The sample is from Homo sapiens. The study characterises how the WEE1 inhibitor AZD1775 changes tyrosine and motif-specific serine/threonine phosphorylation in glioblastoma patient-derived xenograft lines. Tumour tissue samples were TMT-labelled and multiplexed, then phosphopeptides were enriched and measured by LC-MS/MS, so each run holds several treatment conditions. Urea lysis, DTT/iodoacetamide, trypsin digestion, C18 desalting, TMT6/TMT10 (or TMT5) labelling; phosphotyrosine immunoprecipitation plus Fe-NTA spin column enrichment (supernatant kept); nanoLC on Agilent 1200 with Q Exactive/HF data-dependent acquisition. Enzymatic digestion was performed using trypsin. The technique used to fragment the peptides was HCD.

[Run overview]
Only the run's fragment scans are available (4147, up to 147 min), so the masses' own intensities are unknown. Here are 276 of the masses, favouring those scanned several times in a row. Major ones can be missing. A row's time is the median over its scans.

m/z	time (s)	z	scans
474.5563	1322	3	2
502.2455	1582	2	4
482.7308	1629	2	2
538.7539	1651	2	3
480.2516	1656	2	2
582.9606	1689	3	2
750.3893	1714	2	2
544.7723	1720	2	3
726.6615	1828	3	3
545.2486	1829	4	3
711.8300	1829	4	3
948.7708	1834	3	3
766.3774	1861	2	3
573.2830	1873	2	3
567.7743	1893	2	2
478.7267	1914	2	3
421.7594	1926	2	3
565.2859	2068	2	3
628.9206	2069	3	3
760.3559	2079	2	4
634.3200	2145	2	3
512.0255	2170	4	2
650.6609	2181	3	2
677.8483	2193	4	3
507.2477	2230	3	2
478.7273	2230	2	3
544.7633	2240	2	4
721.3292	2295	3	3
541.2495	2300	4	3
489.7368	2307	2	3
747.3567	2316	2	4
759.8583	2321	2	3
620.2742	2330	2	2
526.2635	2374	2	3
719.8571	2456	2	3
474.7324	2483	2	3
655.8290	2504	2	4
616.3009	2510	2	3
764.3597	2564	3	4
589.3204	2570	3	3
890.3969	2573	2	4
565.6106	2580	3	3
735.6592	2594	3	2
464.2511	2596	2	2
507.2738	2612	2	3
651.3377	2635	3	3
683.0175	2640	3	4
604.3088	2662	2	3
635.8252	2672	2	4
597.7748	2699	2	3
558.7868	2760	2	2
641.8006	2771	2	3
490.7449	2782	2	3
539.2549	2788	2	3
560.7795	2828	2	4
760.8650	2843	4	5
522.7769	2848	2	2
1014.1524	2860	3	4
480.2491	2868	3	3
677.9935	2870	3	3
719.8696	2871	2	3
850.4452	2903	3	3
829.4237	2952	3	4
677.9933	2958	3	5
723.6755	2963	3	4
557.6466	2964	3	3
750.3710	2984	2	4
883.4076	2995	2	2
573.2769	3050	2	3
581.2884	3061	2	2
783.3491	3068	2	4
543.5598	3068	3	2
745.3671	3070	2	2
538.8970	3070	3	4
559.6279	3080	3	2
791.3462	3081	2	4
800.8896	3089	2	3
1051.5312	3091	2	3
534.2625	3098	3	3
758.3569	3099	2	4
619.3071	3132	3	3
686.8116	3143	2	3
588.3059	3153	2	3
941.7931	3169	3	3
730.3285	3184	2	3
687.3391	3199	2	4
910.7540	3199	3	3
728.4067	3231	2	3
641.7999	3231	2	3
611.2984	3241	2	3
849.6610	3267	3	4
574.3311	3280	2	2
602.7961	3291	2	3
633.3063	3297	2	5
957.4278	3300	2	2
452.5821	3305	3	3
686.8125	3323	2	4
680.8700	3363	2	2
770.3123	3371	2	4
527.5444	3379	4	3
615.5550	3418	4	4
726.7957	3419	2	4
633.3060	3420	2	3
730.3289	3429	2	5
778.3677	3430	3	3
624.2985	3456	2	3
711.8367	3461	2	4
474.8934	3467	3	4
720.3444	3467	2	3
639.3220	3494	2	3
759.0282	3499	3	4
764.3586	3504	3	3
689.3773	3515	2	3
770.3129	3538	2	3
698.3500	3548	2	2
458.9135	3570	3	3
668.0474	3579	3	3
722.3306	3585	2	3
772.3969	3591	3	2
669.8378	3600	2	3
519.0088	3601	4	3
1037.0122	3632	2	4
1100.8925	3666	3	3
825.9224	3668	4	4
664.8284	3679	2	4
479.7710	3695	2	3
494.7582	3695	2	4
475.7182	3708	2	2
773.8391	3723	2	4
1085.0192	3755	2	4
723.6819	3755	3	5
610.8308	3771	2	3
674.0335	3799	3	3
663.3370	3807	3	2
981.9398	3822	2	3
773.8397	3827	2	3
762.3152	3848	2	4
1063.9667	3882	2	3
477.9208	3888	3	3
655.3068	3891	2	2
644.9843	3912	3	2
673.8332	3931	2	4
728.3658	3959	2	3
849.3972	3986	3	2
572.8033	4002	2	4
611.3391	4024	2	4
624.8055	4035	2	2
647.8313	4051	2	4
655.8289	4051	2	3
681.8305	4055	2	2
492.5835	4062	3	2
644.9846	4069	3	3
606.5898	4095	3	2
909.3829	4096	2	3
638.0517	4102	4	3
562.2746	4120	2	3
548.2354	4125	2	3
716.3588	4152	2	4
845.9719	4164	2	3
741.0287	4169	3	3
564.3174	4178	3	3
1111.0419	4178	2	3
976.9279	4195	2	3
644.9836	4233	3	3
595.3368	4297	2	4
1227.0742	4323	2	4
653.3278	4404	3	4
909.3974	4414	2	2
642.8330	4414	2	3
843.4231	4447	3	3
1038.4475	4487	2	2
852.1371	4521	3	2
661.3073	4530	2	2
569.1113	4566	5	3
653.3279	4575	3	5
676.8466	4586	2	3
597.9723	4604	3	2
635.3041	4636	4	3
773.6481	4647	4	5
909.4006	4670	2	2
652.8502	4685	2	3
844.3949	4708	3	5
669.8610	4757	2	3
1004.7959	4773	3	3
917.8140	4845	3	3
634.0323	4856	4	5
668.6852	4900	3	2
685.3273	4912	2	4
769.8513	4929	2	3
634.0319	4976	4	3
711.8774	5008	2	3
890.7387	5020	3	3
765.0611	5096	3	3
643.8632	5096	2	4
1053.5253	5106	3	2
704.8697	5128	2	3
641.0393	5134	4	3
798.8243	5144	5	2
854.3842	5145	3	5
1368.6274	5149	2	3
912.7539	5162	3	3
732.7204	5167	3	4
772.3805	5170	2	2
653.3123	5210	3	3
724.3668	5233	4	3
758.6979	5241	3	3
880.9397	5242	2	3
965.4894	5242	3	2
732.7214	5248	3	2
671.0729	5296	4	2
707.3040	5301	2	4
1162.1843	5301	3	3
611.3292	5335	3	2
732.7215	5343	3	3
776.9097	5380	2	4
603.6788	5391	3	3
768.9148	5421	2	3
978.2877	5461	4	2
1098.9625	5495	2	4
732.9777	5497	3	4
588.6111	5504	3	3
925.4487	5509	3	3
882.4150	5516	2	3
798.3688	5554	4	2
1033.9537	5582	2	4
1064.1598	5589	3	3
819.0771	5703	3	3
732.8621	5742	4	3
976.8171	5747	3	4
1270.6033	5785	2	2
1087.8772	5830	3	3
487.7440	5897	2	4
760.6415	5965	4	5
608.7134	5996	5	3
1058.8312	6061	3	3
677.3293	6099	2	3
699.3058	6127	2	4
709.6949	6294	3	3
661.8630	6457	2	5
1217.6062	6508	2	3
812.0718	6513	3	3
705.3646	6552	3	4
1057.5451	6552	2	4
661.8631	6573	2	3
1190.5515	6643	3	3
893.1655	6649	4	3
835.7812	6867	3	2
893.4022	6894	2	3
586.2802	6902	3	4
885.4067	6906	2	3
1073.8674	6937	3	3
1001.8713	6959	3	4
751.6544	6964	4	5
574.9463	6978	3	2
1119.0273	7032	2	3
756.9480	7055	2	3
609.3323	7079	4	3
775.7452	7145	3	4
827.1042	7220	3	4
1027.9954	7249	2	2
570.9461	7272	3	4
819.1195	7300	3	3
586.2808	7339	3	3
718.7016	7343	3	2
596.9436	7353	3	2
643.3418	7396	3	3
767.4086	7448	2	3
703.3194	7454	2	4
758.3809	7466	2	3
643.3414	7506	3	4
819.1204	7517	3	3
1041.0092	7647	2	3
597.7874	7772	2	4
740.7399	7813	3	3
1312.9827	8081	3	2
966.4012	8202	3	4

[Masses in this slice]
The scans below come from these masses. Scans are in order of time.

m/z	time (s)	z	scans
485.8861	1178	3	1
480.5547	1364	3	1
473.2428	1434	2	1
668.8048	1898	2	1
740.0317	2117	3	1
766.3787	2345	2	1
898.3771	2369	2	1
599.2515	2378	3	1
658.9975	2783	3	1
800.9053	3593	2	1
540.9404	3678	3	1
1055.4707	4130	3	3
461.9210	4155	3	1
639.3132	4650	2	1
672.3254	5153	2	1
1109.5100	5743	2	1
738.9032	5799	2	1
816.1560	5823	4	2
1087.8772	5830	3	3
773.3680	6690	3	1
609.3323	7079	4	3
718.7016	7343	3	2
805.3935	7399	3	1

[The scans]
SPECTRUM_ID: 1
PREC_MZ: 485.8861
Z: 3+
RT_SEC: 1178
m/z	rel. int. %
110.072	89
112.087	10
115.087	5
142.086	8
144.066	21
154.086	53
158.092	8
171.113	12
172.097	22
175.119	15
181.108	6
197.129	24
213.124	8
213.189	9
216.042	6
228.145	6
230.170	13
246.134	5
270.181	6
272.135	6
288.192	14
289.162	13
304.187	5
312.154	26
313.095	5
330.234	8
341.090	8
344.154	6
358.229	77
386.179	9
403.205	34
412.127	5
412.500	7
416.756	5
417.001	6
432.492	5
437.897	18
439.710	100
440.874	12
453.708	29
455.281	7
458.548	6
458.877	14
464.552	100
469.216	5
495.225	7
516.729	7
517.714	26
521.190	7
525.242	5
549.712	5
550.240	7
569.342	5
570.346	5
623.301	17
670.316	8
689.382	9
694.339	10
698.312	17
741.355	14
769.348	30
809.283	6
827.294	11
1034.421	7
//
Sequences that fit:
1. (+229.16)-QPY(+79.97)AHM(+15.99)NGGR	near certain
Identified fragments:
p-CH4SO^3: 464.552
imm(H): 110.072
b1: 358.229
y4: 403.205
b4: 769.348
b5^2: 453.708
y9-CH4SO^2: 517.714
y6-CH4SO^2: 312.154
y6-CH4SO: 623.301
b3: 698.312
y1: 175.119
a4: 741.355
tag ion: 230.170
y3: 289.162
y7-CH4SO: 694.339
imm(R-NH3): 112.087
y4-NH3: 386.179
a1: 330.234
y1-NH3: 158.092
a3: 670.316
y9-CH4SO: 1034.421
b2: 455.281
y5: 550.240
y6^2: 344.154
imm(Y(ph)): 216.042
y3-NH3: 272.135
int. PY(+79.97)A: 412.127
y9^2: 549.712

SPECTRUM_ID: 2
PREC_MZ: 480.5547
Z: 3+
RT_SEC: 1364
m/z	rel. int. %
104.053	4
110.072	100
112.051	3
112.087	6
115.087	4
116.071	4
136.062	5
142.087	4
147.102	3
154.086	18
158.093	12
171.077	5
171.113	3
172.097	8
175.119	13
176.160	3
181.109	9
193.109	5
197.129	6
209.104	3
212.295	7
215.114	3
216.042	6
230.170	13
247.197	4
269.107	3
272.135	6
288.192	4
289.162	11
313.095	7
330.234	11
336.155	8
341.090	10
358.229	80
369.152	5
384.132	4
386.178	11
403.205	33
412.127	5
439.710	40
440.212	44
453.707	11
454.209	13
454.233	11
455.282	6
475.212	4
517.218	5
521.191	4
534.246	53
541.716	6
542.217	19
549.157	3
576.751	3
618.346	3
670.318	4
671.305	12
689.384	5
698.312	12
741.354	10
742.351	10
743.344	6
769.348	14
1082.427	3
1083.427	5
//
Relative to scan 1, this peptide measures about 15.99 Da lighter. The peaks in common include that scan's b1, b2, b3, b4, b5^2, y1, y3 and y4. Moved by the same mass, divided by the ion's charge: that scan's y5 to 534.246, y6^2 to 336.155, y9^2 to 541.716.
Sequences that fit:
1. (+229.16)-QPY(+79.97)AHMNGGR	near certain
Identified fragments:
imm(H): 110.072
b1: 358.229
y5: 534.246
y4: 403.205
b4: 769.348
tag ion: 230.170
y1: 175.119
y6: 671.305
b3: 698.312
y1-NH3: 158.093
a1: 330.234
y3: 289.162
b5^2: 453.707
y4-NH3: 386.178
a4: 741.354
int. PY(+79.97): 341.090
int. AH-CO: 181.109
y6^2: 336.155
int. PY(+79.97)-CO: 313.095
y3-NH3: 272.135
y9^2: 541.716
imm(R-NH3): 112.087
b2: 455.282
imm(Y(ph)): 216.042
y5-NH3: 517.218
int. PY(+79.97)A: 412.127
imm(M): 104.053
a3: 670.318
y9: 1082.427
int. HM: 269.107
int. AH: 209.104
y2-NH3: 215.114

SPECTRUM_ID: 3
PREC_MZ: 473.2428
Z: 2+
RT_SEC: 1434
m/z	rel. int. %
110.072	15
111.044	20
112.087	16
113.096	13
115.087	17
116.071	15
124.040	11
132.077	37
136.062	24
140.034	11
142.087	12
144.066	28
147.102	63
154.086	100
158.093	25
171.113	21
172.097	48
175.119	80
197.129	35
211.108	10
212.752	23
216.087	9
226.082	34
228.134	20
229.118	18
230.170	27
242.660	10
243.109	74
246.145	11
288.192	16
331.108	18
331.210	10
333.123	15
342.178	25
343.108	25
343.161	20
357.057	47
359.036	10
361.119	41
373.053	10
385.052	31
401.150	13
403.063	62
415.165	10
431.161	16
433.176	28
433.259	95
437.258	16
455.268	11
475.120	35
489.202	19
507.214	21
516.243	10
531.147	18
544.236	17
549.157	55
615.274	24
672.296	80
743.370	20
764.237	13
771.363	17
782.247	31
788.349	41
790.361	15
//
Sequences that fit: no peptide assigned

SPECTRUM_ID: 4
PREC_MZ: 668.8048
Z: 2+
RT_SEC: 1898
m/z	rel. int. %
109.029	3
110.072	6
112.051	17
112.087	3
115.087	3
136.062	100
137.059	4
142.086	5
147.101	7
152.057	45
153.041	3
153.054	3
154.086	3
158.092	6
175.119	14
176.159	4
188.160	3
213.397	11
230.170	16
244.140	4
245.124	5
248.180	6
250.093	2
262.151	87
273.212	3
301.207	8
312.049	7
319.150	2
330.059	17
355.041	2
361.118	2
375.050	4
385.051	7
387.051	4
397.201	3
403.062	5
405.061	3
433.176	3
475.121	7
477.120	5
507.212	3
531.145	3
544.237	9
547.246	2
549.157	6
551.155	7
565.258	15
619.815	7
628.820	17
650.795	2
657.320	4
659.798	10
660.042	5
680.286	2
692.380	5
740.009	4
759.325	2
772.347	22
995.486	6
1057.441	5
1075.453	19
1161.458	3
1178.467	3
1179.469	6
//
Sequences that fit:
1. (+229.16)-AY(+79.97)VDTTDSR	near certain
Identified fragments:
y2: 262.151
b7: 1075.453
tag ion: 230.170
y1: 175.119
p-H2O^2: 659.798
b2: 544.237
b1: 301.207
p-H3PO4^2: 619.815
y1-NH3: 158.092
y2-NH3: 245.124
b7-H2O: 1057.441
y2-H2O: 244.140
a1: 273.212
imm(R-NH3): 112.087

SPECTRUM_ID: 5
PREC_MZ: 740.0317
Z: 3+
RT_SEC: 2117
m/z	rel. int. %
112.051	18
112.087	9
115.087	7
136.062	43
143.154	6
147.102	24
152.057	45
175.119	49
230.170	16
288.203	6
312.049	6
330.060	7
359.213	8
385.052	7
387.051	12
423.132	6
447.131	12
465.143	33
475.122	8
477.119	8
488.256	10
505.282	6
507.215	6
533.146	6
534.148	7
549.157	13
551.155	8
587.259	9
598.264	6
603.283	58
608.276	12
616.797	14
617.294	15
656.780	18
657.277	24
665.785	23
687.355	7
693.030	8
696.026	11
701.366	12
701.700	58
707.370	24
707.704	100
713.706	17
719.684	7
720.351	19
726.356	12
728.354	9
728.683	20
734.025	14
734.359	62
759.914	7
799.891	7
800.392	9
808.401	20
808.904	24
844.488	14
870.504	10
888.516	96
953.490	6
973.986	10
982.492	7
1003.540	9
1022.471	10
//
Sequences that fit:
1. (+229.16)-EEDGRY(+79.97)RDPTTVTTLR	very likely
Identified fragments:
y8: 888.516
p-NH3^3: 734.359
b3: 603.283
y1: 175.119
p-H3PO4^3: 707.370
b8-NH3^2: 657.277
y13^2 iso1: 808.904
b8^2: 665.785
y13^2: 808.401
b8-H2O^2: 656.780
tag ion: 230.170
p-H2O^3: 734.025
b7^2: 608.276
b2: 488.256
y8-H2O: 870.504
y9: 1003.540
y13-NH3^2 iso1: 800.392
imm(R-NH3): 112.087
b1: 359.213
y13-NH3^2: 799.891
y2: 288.203

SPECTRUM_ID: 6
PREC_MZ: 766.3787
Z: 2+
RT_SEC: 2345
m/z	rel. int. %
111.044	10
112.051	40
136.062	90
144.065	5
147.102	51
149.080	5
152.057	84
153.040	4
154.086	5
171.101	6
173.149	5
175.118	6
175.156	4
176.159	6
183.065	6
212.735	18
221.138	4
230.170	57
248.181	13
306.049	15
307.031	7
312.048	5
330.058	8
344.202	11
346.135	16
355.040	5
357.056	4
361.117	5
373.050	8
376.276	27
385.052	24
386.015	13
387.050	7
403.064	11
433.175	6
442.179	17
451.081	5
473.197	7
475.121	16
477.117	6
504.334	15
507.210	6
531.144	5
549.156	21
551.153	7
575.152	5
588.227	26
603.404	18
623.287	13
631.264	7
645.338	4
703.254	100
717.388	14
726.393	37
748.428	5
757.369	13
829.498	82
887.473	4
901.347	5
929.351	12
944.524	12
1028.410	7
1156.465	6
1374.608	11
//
Sequences that fit:
1. (+229.16)-Y(+79.97)DDPEVQK(+229.16)	near certain
Identified fragments:
b3: 703.254
y5: 829.498
tag ion: 230.170
y1: 376.276
b2: 588.227
y3: 603.404
y2: 504.334
p-H3PO4^2: 717.388
p-H2O^2: 757.369
b5: 929.351
y6: 944.524
b1: 473.197
b6: 1028.410

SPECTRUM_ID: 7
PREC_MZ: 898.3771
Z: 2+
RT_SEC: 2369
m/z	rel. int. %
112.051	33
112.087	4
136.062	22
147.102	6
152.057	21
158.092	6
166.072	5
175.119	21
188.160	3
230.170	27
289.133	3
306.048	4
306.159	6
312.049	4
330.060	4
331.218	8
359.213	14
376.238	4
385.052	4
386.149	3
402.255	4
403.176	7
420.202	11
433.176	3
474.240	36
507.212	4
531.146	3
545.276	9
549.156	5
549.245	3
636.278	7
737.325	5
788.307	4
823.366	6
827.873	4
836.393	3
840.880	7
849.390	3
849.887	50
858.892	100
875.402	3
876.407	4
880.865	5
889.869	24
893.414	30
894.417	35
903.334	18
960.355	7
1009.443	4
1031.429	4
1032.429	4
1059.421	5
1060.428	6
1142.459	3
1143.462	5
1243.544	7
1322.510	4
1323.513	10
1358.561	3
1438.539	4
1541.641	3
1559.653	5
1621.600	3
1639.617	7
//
Sequences that fit:
1. (+229.16)-EDAY(+79.97)DGVTSENMR	near certain
Identified fragments:
b2: 474.240
y8: 893.414
tag ion: 230.170
y1: 175.119
b5: 903.334
b1: 359.213
y3: 420.202
b3: 545.276
a1: 331.218
y5: 636.278
y3-NH3: 403.176
b6: 960.355
b7 iso1: 1060.428
y1-NH3: 158.092
y2: 306.159
y6: 737.325
b7: 1059.421
b4: 788.307
imm(R-NH3): 112.087
a7 iso1: 1032.429
y11: 1322.510
a7: 1031.429
y4: 549.245
y8-H2O: 875.402
y2-NH3: 289.133
y7: 836.393
p-H3PO4^2: 849.390
b8-H2O: 1142.459

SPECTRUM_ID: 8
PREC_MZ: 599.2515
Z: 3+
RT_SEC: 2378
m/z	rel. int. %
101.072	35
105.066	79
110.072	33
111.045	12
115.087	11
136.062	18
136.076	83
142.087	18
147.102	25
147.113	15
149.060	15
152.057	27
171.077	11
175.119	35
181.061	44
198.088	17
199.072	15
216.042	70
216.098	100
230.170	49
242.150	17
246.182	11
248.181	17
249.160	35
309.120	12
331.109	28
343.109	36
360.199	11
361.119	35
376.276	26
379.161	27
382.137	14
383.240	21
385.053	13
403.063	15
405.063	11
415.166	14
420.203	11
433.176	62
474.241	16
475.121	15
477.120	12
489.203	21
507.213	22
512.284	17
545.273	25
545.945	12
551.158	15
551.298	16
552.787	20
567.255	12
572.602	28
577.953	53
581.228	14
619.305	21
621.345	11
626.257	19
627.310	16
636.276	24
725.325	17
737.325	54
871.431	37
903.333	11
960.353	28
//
The same neutral mass as scan 7, at another charge and at about the same time. Recurring here: that scan's b2, b3, b5, b6, y1, y3, y5 and y6.
Sequences that fit:
1. (+229.16)-EDAY(+79.97)DGVTSENMR	near certain
Identified fragments:
imm(Y): 136.076
imm(Y(ph)): 216.042
y6: 737.325
tag ion: 230.170
y1: 175.119
b6: 960.353
b3: 545.273
y5: 636.276
b2: 474.241
b5: 903.333
y3: 420.203

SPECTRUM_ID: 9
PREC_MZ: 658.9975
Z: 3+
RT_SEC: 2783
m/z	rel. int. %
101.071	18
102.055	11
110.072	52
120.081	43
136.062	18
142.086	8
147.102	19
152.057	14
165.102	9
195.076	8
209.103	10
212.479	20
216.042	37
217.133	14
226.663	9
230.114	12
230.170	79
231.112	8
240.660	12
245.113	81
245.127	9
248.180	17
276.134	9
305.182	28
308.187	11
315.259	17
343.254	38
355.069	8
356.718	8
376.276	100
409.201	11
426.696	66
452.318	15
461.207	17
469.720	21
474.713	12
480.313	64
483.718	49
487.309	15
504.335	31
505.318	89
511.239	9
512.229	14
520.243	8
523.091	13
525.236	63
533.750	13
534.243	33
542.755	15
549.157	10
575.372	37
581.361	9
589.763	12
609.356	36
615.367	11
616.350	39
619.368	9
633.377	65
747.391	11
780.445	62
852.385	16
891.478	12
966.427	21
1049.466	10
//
Sequences that fit:
1. (+229.16)-LHEY(+79.97)NTQFQEK(+229.16)	near certain
Identified fragments:
y1: 376.276
y2: 505.318
tag ion: 230.170
b4^2: 426.696
y3: 633.377
b2: 480.313
b6-H2O^2: 525.236
y4: 780.445
imm(H): 110.072
b5^2: 483.718
imm(F): 120.081
y3-NH3: 616.350
b1: 343.254
imm(Y(ph)): 216.042
b3: 609.356
b6^2: 534.243
b3^2: 305.182
b5: 966.427
imm(Q): 101.071
a1: 315.259
b4: 852.385
y2-H2O: 487.309
a2: 452.318
y5-NH3: 891.478
b5-H2O^2: 474.713
b2^2: 240.660
b7-NH3^2: 589.763
int. TQ: 230.114
y3-H2O: 615.367
y3-H2O^2: 308.187
imm(E): 102.055
b6-H2O: 1049.466
int. QF: 276.134
a3: 581.361

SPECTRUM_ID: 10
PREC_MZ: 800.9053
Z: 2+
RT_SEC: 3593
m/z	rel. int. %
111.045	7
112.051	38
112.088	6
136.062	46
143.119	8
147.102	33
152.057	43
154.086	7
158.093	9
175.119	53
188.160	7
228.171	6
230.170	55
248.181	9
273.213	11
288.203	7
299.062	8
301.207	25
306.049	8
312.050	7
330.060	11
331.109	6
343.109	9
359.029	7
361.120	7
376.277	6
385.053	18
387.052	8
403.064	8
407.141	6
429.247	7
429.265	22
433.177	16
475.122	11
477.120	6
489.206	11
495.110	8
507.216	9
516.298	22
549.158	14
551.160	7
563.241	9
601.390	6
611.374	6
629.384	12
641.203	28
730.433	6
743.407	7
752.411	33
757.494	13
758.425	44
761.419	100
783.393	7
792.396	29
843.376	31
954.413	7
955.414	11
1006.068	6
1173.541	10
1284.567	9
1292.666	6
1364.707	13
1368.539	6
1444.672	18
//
Sequences that fit:
1. (+229.16)-AQSLEPY(+79.97)GTGLR	near certain
Identified fragments:
tag ion: 230.170
y1: 175.119
b5: 758.425
y7: 843.376
b1: 301.207
b2: 429.265
b3: 516.298
b4: 629.384
a1: 273.213
y1-NH3: 158.093
y4-NH3: 429.247
y8-H2O: 954.413
y2: 288.203
a5: 730.433
b4-H2O: 611.374
imm(R-NH3): 112.088
a4: 601.390

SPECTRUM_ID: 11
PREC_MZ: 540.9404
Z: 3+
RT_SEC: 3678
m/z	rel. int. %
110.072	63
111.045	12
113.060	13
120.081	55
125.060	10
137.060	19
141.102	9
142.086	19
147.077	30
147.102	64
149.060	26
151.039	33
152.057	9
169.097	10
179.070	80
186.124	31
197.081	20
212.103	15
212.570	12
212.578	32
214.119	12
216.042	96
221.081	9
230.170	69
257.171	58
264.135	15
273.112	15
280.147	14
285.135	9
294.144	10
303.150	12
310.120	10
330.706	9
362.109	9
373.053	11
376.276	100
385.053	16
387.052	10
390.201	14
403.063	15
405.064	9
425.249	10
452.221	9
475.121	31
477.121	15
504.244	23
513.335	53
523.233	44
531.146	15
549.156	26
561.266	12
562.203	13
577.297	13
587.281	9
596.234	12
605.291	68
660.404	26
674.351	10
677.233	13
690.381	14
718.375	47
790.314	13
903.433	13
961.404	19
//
Sequences that fit:
1. (+229.16)-C(+57.02)NTLY(+79.97)FHK(+229.16)	near certain
Identified fragments:
y1: 376.276
imm(Y(ph)): 216.042
tag ion: 230.170
b3: 605.291
imm(H): 110.072
y2^2: 257.171
imm(F): 120.081
y2: 513.335
b4: 718.375
y3: 660.404
b2: 504.244
b5: 961.404
b1: 390.201
a4: 690.381
a3: 577.297
y4: 903.433
y3^2: 330.706
b3-H2O: 587.281
y4^2: 452.221

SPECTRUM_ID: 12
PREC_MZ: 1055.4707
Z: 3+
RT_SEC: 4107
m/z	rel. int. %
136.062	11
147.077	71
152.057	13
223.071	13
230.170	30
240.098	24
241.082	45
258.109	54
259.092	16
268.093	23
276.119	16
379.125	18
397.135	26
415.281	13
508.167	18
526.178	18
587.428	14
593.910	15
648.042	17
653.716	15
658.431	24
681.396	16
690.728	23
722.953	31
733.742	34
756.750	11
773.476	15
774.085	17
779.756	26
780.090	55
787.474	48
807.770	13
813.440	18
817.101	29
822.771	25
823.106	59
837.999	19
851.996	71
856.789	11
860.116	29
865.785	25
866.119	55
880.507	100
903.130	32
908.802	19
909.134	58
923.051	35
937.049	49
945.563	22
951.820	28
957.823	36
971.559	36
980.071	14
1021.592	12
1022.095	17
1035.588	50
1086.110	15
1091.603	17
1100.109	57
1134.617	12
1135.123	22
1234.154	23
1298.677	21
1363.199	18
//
Sequences that fit:
1. (+42.01)-SFC(+57.02)SFFGGEVFQNHFEPGVY(+79.97)VC(+57.02)AK(+229.16)	toss-up
2. (+229.16)-DGGPRS(+79.97)SGGGYGGGPAGGHGGNRGSGGGGGGGGGGR selected as M+1	long shot
3. (+42.01)-SFC(+57.02)S(+79.97)FFGGEVFQNHFEPGVYVC(+57.02)AK(+229.16)	long shot
4. (+42.01)-S(+79.97)FC(+57.02)SFFGGEVFQNHFEPGVYVC(+57.02)AK(+229.16)	long shot
Identified fragments under the best match:
tag ion: 230.170

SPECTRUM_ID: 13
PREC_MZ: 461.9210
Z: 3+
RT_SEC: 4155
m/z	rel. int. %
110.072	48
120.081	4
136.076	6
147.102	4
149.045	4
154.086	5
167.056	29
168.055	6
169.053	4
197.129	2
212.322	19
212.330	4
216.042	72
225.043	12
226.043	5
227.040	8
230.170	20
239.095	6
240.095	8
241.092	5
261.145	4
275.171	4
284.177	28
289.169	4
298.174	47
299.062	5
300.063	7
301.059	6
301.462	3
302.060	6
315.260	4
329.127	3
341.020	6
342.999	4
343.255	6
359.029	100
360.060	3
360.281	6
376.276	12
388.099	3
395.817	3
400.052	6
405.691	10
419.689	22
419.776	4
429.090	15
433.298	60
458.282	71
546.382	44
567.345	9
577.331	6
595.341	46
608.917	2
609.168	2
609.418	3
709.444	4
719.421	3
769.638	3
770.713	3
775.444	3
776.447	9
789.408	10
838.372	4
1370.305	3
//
Sequences that fit:
1. (+229.16)-IDHY(+79.97)LGK(+229.16)	near certain
Identified fragments:
imm(Y(ph)): 216.042
b2: 458.282
y2: 433.298
imm(H): 110.072
b3^2: 298.174
b3: 595.341
y3: 546.382
b4^2: 419.689
tag ion: 230.170
y1: 376.276
y4: 789.408
a3: 567.345
imm(Y): 136.076
b3-H2O: 577.331
b1: 343.255
a1: 315.260
b4: 838.372
b3-H2O^2: 289.169

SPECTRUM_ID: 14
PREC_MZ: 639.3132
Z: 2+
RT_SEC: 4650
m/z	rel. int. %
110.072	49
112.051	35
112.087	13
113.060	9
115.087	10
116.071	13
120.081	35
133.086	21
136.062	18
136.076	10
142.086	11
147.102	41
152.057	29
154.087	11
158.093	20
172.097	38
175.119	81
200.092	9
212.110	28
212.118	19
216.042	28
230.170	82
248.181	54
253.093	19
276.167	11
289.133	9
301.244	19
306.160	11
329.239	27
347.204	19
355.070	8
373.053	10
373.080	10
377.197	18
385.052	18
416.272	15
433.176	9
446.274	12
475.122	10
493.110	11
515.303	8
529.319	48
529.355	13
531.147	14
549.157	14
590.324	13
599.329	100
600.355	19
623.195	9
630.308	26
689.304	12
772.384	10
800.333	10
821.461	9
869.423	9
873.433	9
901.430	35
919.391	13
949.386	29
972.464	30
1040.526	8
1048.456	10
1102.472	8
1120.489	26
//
Sequences that fit:
1. (+229.16)-VSIY(+79.97)EAMR	near certain
Identified fragments:
tag ion: 230.170
y1: 175.119
b5: 901.430
b6: 972.464
y7: 949.386
imm(Y(ph)): 216.042
b1: 329.239
p-H2O^2: 630.308
y1-NH3: 158.093
a1: 301.244
y3: 377.197
b2: 416.272
p-H3PO4^2: 590.324
b3: 529.355
imm(R-NH3): 112.087
y2: 306.160
imm(Y): 136.076
b4: 772.384
y2-NH3: 289.133
a5: 873.433

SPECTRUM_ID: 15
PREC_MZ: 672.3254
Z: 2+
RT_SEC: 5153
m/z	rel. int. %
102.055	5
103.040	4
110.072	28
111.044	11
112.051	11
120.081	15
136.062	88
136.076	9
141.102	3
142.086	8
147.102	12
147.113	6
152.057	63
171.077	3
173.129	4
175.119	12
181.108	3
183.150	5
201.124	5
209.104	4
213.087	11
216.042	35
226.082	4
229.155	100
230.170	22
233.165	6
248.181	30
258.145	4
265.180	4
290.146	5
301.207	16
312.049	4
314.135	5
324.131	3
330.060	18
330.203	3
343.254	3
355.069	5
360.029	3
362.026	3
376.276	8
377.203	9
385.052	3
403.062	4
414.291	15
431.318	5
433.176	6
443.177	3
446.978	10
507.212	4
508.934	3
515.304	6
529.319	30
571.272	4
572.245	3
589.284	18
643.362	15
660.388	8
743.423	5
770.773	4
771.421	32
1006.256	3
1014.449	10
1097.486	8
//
Sequences that fit:
1. (+229.16)-AIDNQY(+79.97)TPL	near certain
Identified fragments:
y2: 229.155
imm(Y(ph)): 216.042
b5: 771.421
b3: 529.319
tag ion: 230.170
b1: 301.207
b2: 414.291
b4: 643.362
b6: 1014.449
imm(Y): 136.076
b7-H2O: 1097.486
a5: 743.423
y3: 330.203

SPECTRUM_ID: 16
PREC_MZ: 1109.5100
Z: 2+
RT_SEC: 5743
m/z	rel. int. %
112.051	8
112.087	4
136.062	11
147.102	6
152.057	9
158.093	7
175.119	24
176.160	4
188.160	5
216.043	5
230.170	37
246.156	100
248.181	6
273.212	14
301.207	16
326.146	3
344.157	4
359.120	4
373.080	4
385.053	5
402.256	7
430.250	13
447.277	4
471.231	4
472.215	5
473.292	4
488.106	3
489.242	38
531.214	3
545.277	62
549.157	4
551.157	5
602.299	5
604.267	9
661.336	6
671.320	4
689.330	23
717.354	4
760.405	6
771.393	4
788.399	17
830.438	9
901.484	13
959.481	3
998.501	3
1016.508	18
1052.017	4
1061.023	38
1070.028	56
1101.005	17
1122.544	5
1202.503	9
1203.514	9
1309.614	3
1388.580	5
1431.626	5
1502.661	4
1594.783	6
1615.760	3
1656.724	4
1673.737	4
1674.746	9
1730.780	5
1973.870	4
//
Sequences that fit:
1. (+229.16)-AEDGSVIDY(+79.97)ELIDQDAR	near certain
Identified fragments:
y2: 246.156
b3: 545.277
y4: 489.242
tag ion: 230.170
y1: 175.119
b5: 689.330
b8: 1016.508
b6: 788.399
p-NH3^2: 1101.005
b1: 301.207
a1: 273.212
b2: 430.250
b7: 901.484
y9 iso1: 1203.514
y7: 830.438
y9: 1202.503
y5: 604.267
a2: 402.256
y1-NH3: 158.093
a6: 760.405
a5: 661.336
b10: 1388.580
b4: 602.299
y4-NH3: 472.215
imm(Y(ph)): 216.043
y14-NH3: 1656.724
b5-H2O: 671.320
y4-H2O: 471.231
y3-NH3: 344.157
int. Y(+79.97)E: 373.080
imm(R-NH3): 112.087
y6: 717.354
int. DQD: 359.120
y14: 1673.737
b8-H2O: 998.501
int. DY(+79.97)E: 488.106
y8: 959.481

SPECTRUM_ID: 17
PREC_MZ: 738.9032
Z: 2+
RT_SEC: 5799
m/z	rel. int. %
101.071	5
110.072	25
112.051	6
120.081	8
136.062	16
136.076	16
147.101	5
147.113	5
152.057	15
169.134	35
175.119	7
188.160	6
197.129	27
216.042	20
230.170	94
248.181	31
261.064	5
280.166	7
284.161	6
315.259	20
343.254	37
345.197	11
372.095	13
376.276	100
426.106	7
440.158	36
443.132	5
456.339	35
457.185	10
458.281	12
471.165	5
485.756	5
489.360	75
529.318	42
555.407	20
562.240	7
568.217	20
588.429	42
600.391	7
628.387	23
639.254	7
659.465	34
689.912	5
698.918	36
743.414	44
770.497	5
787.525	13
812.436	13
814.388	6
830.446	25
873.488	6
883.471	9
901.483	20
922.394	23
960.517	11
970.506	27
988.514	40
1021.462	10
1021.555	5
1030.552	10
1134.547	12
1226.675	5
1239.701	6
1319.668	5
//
Sequences that fit:
1. (+229.16)-ILVGMY(+79.97)DK(+229.16)	near certain
Identified fragments:
y1: 376.276
tag ion: 230.170
b1: 343.254
b2: 456.339
y5: 922.394
b3: 555.407
imm(Y(ph)): 216.042
a1: 315.259
imm(Y): 136.076
y7: 1134.547
y6: 1021.462
p-H3PO4^2: 689.912

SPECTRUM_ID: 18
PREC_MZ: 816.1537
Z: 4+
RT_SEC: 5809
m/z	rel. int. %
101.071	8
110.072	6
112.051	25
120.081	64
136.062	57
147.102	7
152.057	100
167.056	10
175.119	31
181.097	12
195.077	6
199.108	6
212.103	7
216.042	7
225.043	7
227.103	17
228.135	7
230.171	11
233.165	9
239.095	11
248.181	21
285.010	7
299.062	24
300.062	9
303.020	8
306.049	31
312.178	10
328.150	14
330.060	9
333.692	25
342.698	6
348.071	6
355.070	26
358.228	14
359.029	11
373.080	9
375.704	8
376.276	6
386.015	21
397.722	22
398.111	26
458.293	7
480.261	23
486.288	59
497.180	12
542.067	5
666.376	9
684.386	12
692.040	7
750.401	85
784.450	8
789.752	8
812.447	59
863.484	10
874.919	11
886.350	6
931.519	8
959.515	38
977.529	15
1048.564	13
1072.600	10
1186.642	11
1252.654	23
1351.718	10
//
Sequences that fit:
1. (+229.16)-QQPTQFINPETPGY(+79.97)VGFANLPNQVHR	very likely
Identified fragments:
y6: 750.401
imm(F): 120.081
b5: 812.447
b2: 486.288
b6: 959.515
y1: 175.119
int. PGY(+79.97): 398.111
y11: 1252.654
int. PE: 227.103
y8: 977.529
int. PET: 328.150
b1: 358.228
y9: 1048.564
b4: 684.386
int. PT-H2O: 181.097
int. PGY(+79.97)V: 497.180
tag ion: 230.171
y15^2: 874.919
b8: 1186.642
b7: 1072.600
y12: 1351.718
y2: 312.178
y7: 863.484
b4-H2O: 666.376
y6^2: 375.704
imm(Q): 101.071
a6: 931.519
a5: 784.450
a2: 458.293
int. NP: 212.103
imm(Y(ph)): 216.042
int. IN: 228.135
imm(H): 110.072
int. PT: 199.108

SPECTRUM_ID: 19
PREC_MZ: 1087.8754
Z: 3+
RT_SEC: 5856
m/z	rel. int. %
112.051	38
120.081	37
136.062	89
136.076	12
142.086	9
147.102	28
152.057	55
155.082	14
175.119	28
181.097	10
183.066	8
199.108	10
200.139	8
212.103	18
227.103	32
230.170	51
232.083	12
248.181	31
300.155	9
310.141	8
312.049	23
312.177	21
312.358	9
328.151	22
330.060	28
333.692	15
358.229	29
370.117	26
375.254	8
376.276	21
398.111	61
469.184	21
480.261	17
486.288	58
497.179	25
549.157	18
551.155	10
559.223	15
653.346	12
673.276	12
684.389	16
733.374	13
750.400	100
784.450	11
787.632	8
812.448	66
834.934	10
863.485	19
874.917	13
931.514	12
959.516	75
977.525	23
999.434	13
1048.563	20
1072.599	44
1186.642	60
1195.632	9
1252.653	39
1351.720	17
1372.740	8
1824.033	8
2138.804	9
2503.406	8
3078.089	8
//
The same neutral mass as scan 18, at another charge. Recurring here: scan 18's y2, y6, y7, y8, y9, y11, y12 and y15^2.
Sequences that fit:
1. (+229.16)-QQPTQFINPETPGY(+79.97)VGFANLPNQVHR	likely
2. (+229.16)-QQPTQFINPET(+79.97)PGYVGFANLPNQVHR	long shot
Identified fragments under the best match:
y6: 750.400
b6: 959.516
b5: 812.448
int. PGY(+79.97): 398.111
b8: 1186.642
b2: 486.288
tag ion: 230.170
b7: 1072.599
y11: 1252.653
imm(F): 120.081
int. PE: 227.103
b1: 358.229
y1: 175.119
int. PGY(+79.97)V: 497.179
y8: 977.525
int. PET: 328.151
y2: 312.177
y9: 1048.563
y7: 863.485
int. NP: 212.103
y12: 1351.720
b4: 684.389
int. PG: 155.082
y6-NH3: 733.374
y15^2: 874.917
imm(Y): 136.076
a6: 931.514
y5: 653.346
a5: 784.450
int. PT: 199.108
int. PT-H2O: 181.097
y10: 1195.632
int. PET-H2O: 310.141

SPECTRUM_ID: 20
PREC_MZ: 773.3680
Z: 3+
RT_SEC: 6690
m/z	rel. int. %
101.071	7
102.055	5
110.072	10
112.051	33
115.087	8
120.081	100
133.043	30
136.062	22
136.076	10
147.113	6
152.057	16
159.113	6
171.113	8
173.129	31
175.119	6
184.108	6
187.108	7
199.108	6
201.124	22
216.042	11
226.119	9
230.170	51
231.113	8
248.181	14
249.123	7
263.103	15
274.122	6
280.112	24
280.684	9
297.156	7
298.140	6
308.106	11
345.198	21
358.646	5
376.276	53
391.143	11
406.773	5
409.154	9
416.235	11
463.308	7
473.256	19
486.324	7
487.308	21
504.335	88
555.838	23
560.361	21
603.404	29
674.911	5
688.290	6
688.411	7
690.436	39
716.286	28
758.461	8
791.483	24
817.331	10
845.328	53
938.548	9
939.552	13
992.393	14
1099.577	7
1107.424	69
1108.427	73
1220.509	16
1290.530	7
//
Sequences that fit:
1. (+229.16)-DAGY(+79.97)EFDIC(+57.02)FTSVQK(+229.16)	near certain
Identified fragments:
imm(F): 120.081
y2: 504.335
b7 iso1: 1108.427
b7: 1107.424
b5: 845.328
y1: 376.276
tag ion: 230.170
y4: 690.436
imm(C(cam)): 133.043
y3: 603.404
b4: 716.286
y5: 791.483
int. C(+57.02)F-CO: 280.112
b1: 345.198
y2-NH3: 487.308
b3: 473.256
b8: 1220.509
int. FD: 263.103
b6: 992.393
int. C(+57.02)F: 308.106
imm(Y(ph)): 216.042
int. C(+57.02)FT-H2O: 391.143
b2: 416.235
a5: 817.331
imm(Y): 136.076
y6: 938.548
int. C(+57.02)FT: 409.154
int. FT-H2O: 231.113
int. SV: 187.108
imm(Q): 101.071
int. FT: 249.123
y2-H2O: 486.324
a4: 688.290
int. SV-CO: 159.113
int. IC(+57.02): 274.122
imm(E): 102.055

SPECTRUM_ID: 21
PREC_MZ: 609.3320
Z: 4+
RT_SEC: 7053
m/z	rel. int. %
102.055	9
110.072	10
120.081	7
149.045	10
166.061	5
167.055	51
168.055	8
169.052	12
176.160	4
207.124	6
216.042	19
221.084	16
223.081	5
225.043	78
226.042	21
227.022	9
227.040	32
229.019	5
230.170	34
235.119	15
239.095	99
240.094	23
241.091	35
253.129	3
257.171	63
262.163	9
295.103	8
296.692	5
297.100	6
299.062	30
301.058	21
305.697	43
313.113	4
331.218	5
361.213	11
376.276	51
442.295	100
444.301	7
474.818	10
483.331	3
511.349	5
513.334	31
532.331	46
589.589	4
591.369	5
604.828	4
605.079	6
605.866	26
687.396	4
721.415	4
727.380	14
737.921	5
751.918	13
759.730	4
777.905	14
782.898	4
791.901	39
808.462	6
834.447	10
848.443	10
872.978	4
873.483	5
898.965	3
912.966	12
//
Sequences that fit:
1. (+229.16)-TIFK(+229.16)DFY(+79.97)ELEPHK(+229.16)	near certain
Identified fragments:
y2^2: 257.171
y1: 376.276
b5^2: 532.331
y3^2: 305.697
b8^2: 791.901
tag ion: 230.170
y2: 513.334
b6^2: 605.866
imm(Y(ph)): 216.042
b7^2: 727.380
b10^2: 912.966
y4-H2O^2: 361.213
imm(H): 110.072
b9^2: 848.443
b4^2: 474.818
imm(E): 102.055
imm(F): 120.081
b2: 444.301
p-NH3^4: 605.079
b3: 591.369
b1: 331.218
y4-H2O: 721.415
p-H2O^4: 604.828
b8-H2O^2: 782.898

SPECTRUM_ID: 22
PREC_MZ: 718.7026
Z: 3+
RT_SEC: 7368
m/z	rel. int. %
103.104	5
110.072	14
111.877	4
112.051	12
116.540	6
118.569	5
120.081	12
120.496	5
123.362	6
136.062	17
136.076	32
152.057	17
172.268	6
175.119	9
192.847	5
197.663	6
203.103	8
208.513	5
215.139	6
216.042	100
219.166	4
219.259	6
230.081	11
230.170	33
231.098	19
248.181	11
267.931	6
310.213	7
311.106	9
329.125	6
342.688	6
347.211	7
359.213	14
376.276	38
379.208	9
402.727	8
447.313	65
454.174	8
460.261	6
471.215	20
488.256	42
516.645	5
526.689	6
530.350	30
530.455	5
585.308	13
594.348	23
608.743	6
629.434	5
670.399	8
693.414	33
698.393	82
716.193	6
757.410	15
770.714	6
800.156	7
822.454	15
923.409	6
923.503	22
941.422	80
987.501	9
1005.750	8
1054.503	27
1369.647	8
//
Sequences that fit:
1. (+229.16)-EEPIY(+79.97)IITEYM(+15.99)AK(+229.16)	near certain
Identified fragments:
imm(Y(ph)): 216.042
b4: 698.393
b5: 941.422
y2: 447.313
b2: 488.256
y1: 376.276
tag ion: 230.170
y4-CH4SO: 693.414
imm(Y): 136.076
y3-CH4SO: 530.350
b6: 1054.503
y3: 594.348
y6-CH4SO: 923.503
int. TE: 231.098
y5-CH4SO: 822.454
y4: 757.410
b1: 359.213
b3: 585.308
int. YM(+15.99): 311.106
y6: 987.501
y4^2: 379.208
int. PIY(+79.97): 454.174
a4: 670.399
int. TE-CO: 203.103
y4-CH4SO^2: 347.211
int. IT: 215.139
a2: 460.261
b5-H2O: 923.409

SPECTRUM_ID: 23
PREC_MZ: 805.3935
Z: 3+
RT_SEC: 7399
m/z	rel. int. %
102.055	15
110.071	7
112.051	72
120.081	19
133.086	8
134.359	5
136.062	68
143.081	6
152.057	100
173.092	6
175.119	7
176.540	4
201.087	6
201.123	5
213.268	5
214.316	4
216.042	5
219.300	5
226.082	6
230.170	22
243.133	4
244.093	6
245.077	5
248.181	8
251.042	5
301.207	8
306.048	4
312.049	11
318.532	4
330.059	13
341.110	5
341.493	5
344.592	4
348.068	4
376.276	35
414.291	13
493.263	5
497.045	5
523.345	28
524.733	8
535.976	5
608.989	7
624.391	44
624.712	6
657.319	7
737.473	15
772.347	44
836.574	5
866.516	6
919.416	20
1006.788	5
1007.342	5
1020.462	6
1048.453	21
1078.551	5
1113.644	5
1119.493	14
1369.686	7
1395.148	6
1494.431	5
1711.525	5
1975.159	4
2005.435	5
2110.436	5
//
Sequences that fit:
1. (+229.16)-AIY(+79.97)DFEAAEDNELTFK(+229.16)	near certain
Identified fragments:
b4: 772.347
y3: 624.391
y1: 376.276
y2: 523.345
tag ion: 230.170
b6: 1048.453
b5: 919.416
imm(F): 120.081
y4: 737.473
imm(E): 102.055
b7: 1119.493
b2: 414.291
b1: 301.207
b3: 657.319
a6: 1020.462
y5: 866.516
y7-NH3: 1078.551
imm(Y(ph)): 216.042

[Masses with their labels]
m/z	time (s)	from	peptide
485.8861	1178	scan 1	(+229.16)-QPY(+79.97)AHM(+15.99)NGGR
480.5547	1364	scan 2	(+229.16)-QPY(+79.97)AHMNGGR
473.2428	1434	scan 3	unassigned
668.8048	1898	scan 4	(+229.16)-AY(+79.97)VDTTDSR
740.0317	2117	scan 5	(+229.16)-EEDGRY(+79.97)RDPTTVTTLR
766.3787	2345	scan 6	(+229.16)-Y(+79.97)DDPEVQK(+229.16)
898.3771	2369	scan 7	(+229.16)-EDAY(+79.97)DGVTSENMR
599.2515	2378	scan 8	(+229.16)-EDAY(+79.97)DGVTSENMR
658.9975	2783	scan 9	(+229.16)-LHEY(+79.97)NTQFQEK(+229.16)
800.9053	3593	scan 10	(+229.16)-AQSLEPY(+79.97)GTGLR
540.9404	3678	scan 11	(+229.16)-C(+57.02)NTLY(+79.97)FHK(+229.16)
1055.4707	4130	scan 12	(+42.01)-SFC(+57.02)SFFGGEVFQNHFEPGVY(+79.97)VC(+57.02)AK(+229.16) (only a guess)
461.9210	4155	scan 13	(+229.16)-IDHY(+79.97)LGK(+229.16)
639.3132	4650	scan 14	(+229.16)-VSIY(+79.97)EAMR
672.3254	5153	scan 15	(+229.16)-AIDNQY(+79.97)TPL
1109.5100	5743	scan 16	(+229.16)-AEDGSVIDY(+79.97)ELIDQDAR
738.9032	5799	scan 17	(+229.16)-ILVGMY(+79.97)DK(+229.16)
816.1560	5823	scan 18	(+229.16)-QQPTQFINPETPGY(+79.97)VGFANLPNQVHR
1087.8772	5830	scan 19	(+229.16)-QQPTQFINPETPGY(+79.97)VGFANLPNQVHR (site uncertain)
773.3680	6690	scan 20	(+229.16)-DAGY(+79.97)EFDIC(+57.02)FTSVQK(+229.16)
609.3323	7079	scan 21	(+229.16)-TIFK(+229.16)DFY(+79.97)ELEPHK(+229.16)
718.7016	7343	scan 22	(+229.16)-EEPIY(+79.97)IITEYM(+15.99)AK(+229.16)
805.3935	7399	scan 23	(+229.16)-AIY(+79.97)DFEAAEDNELTFK(+229.16)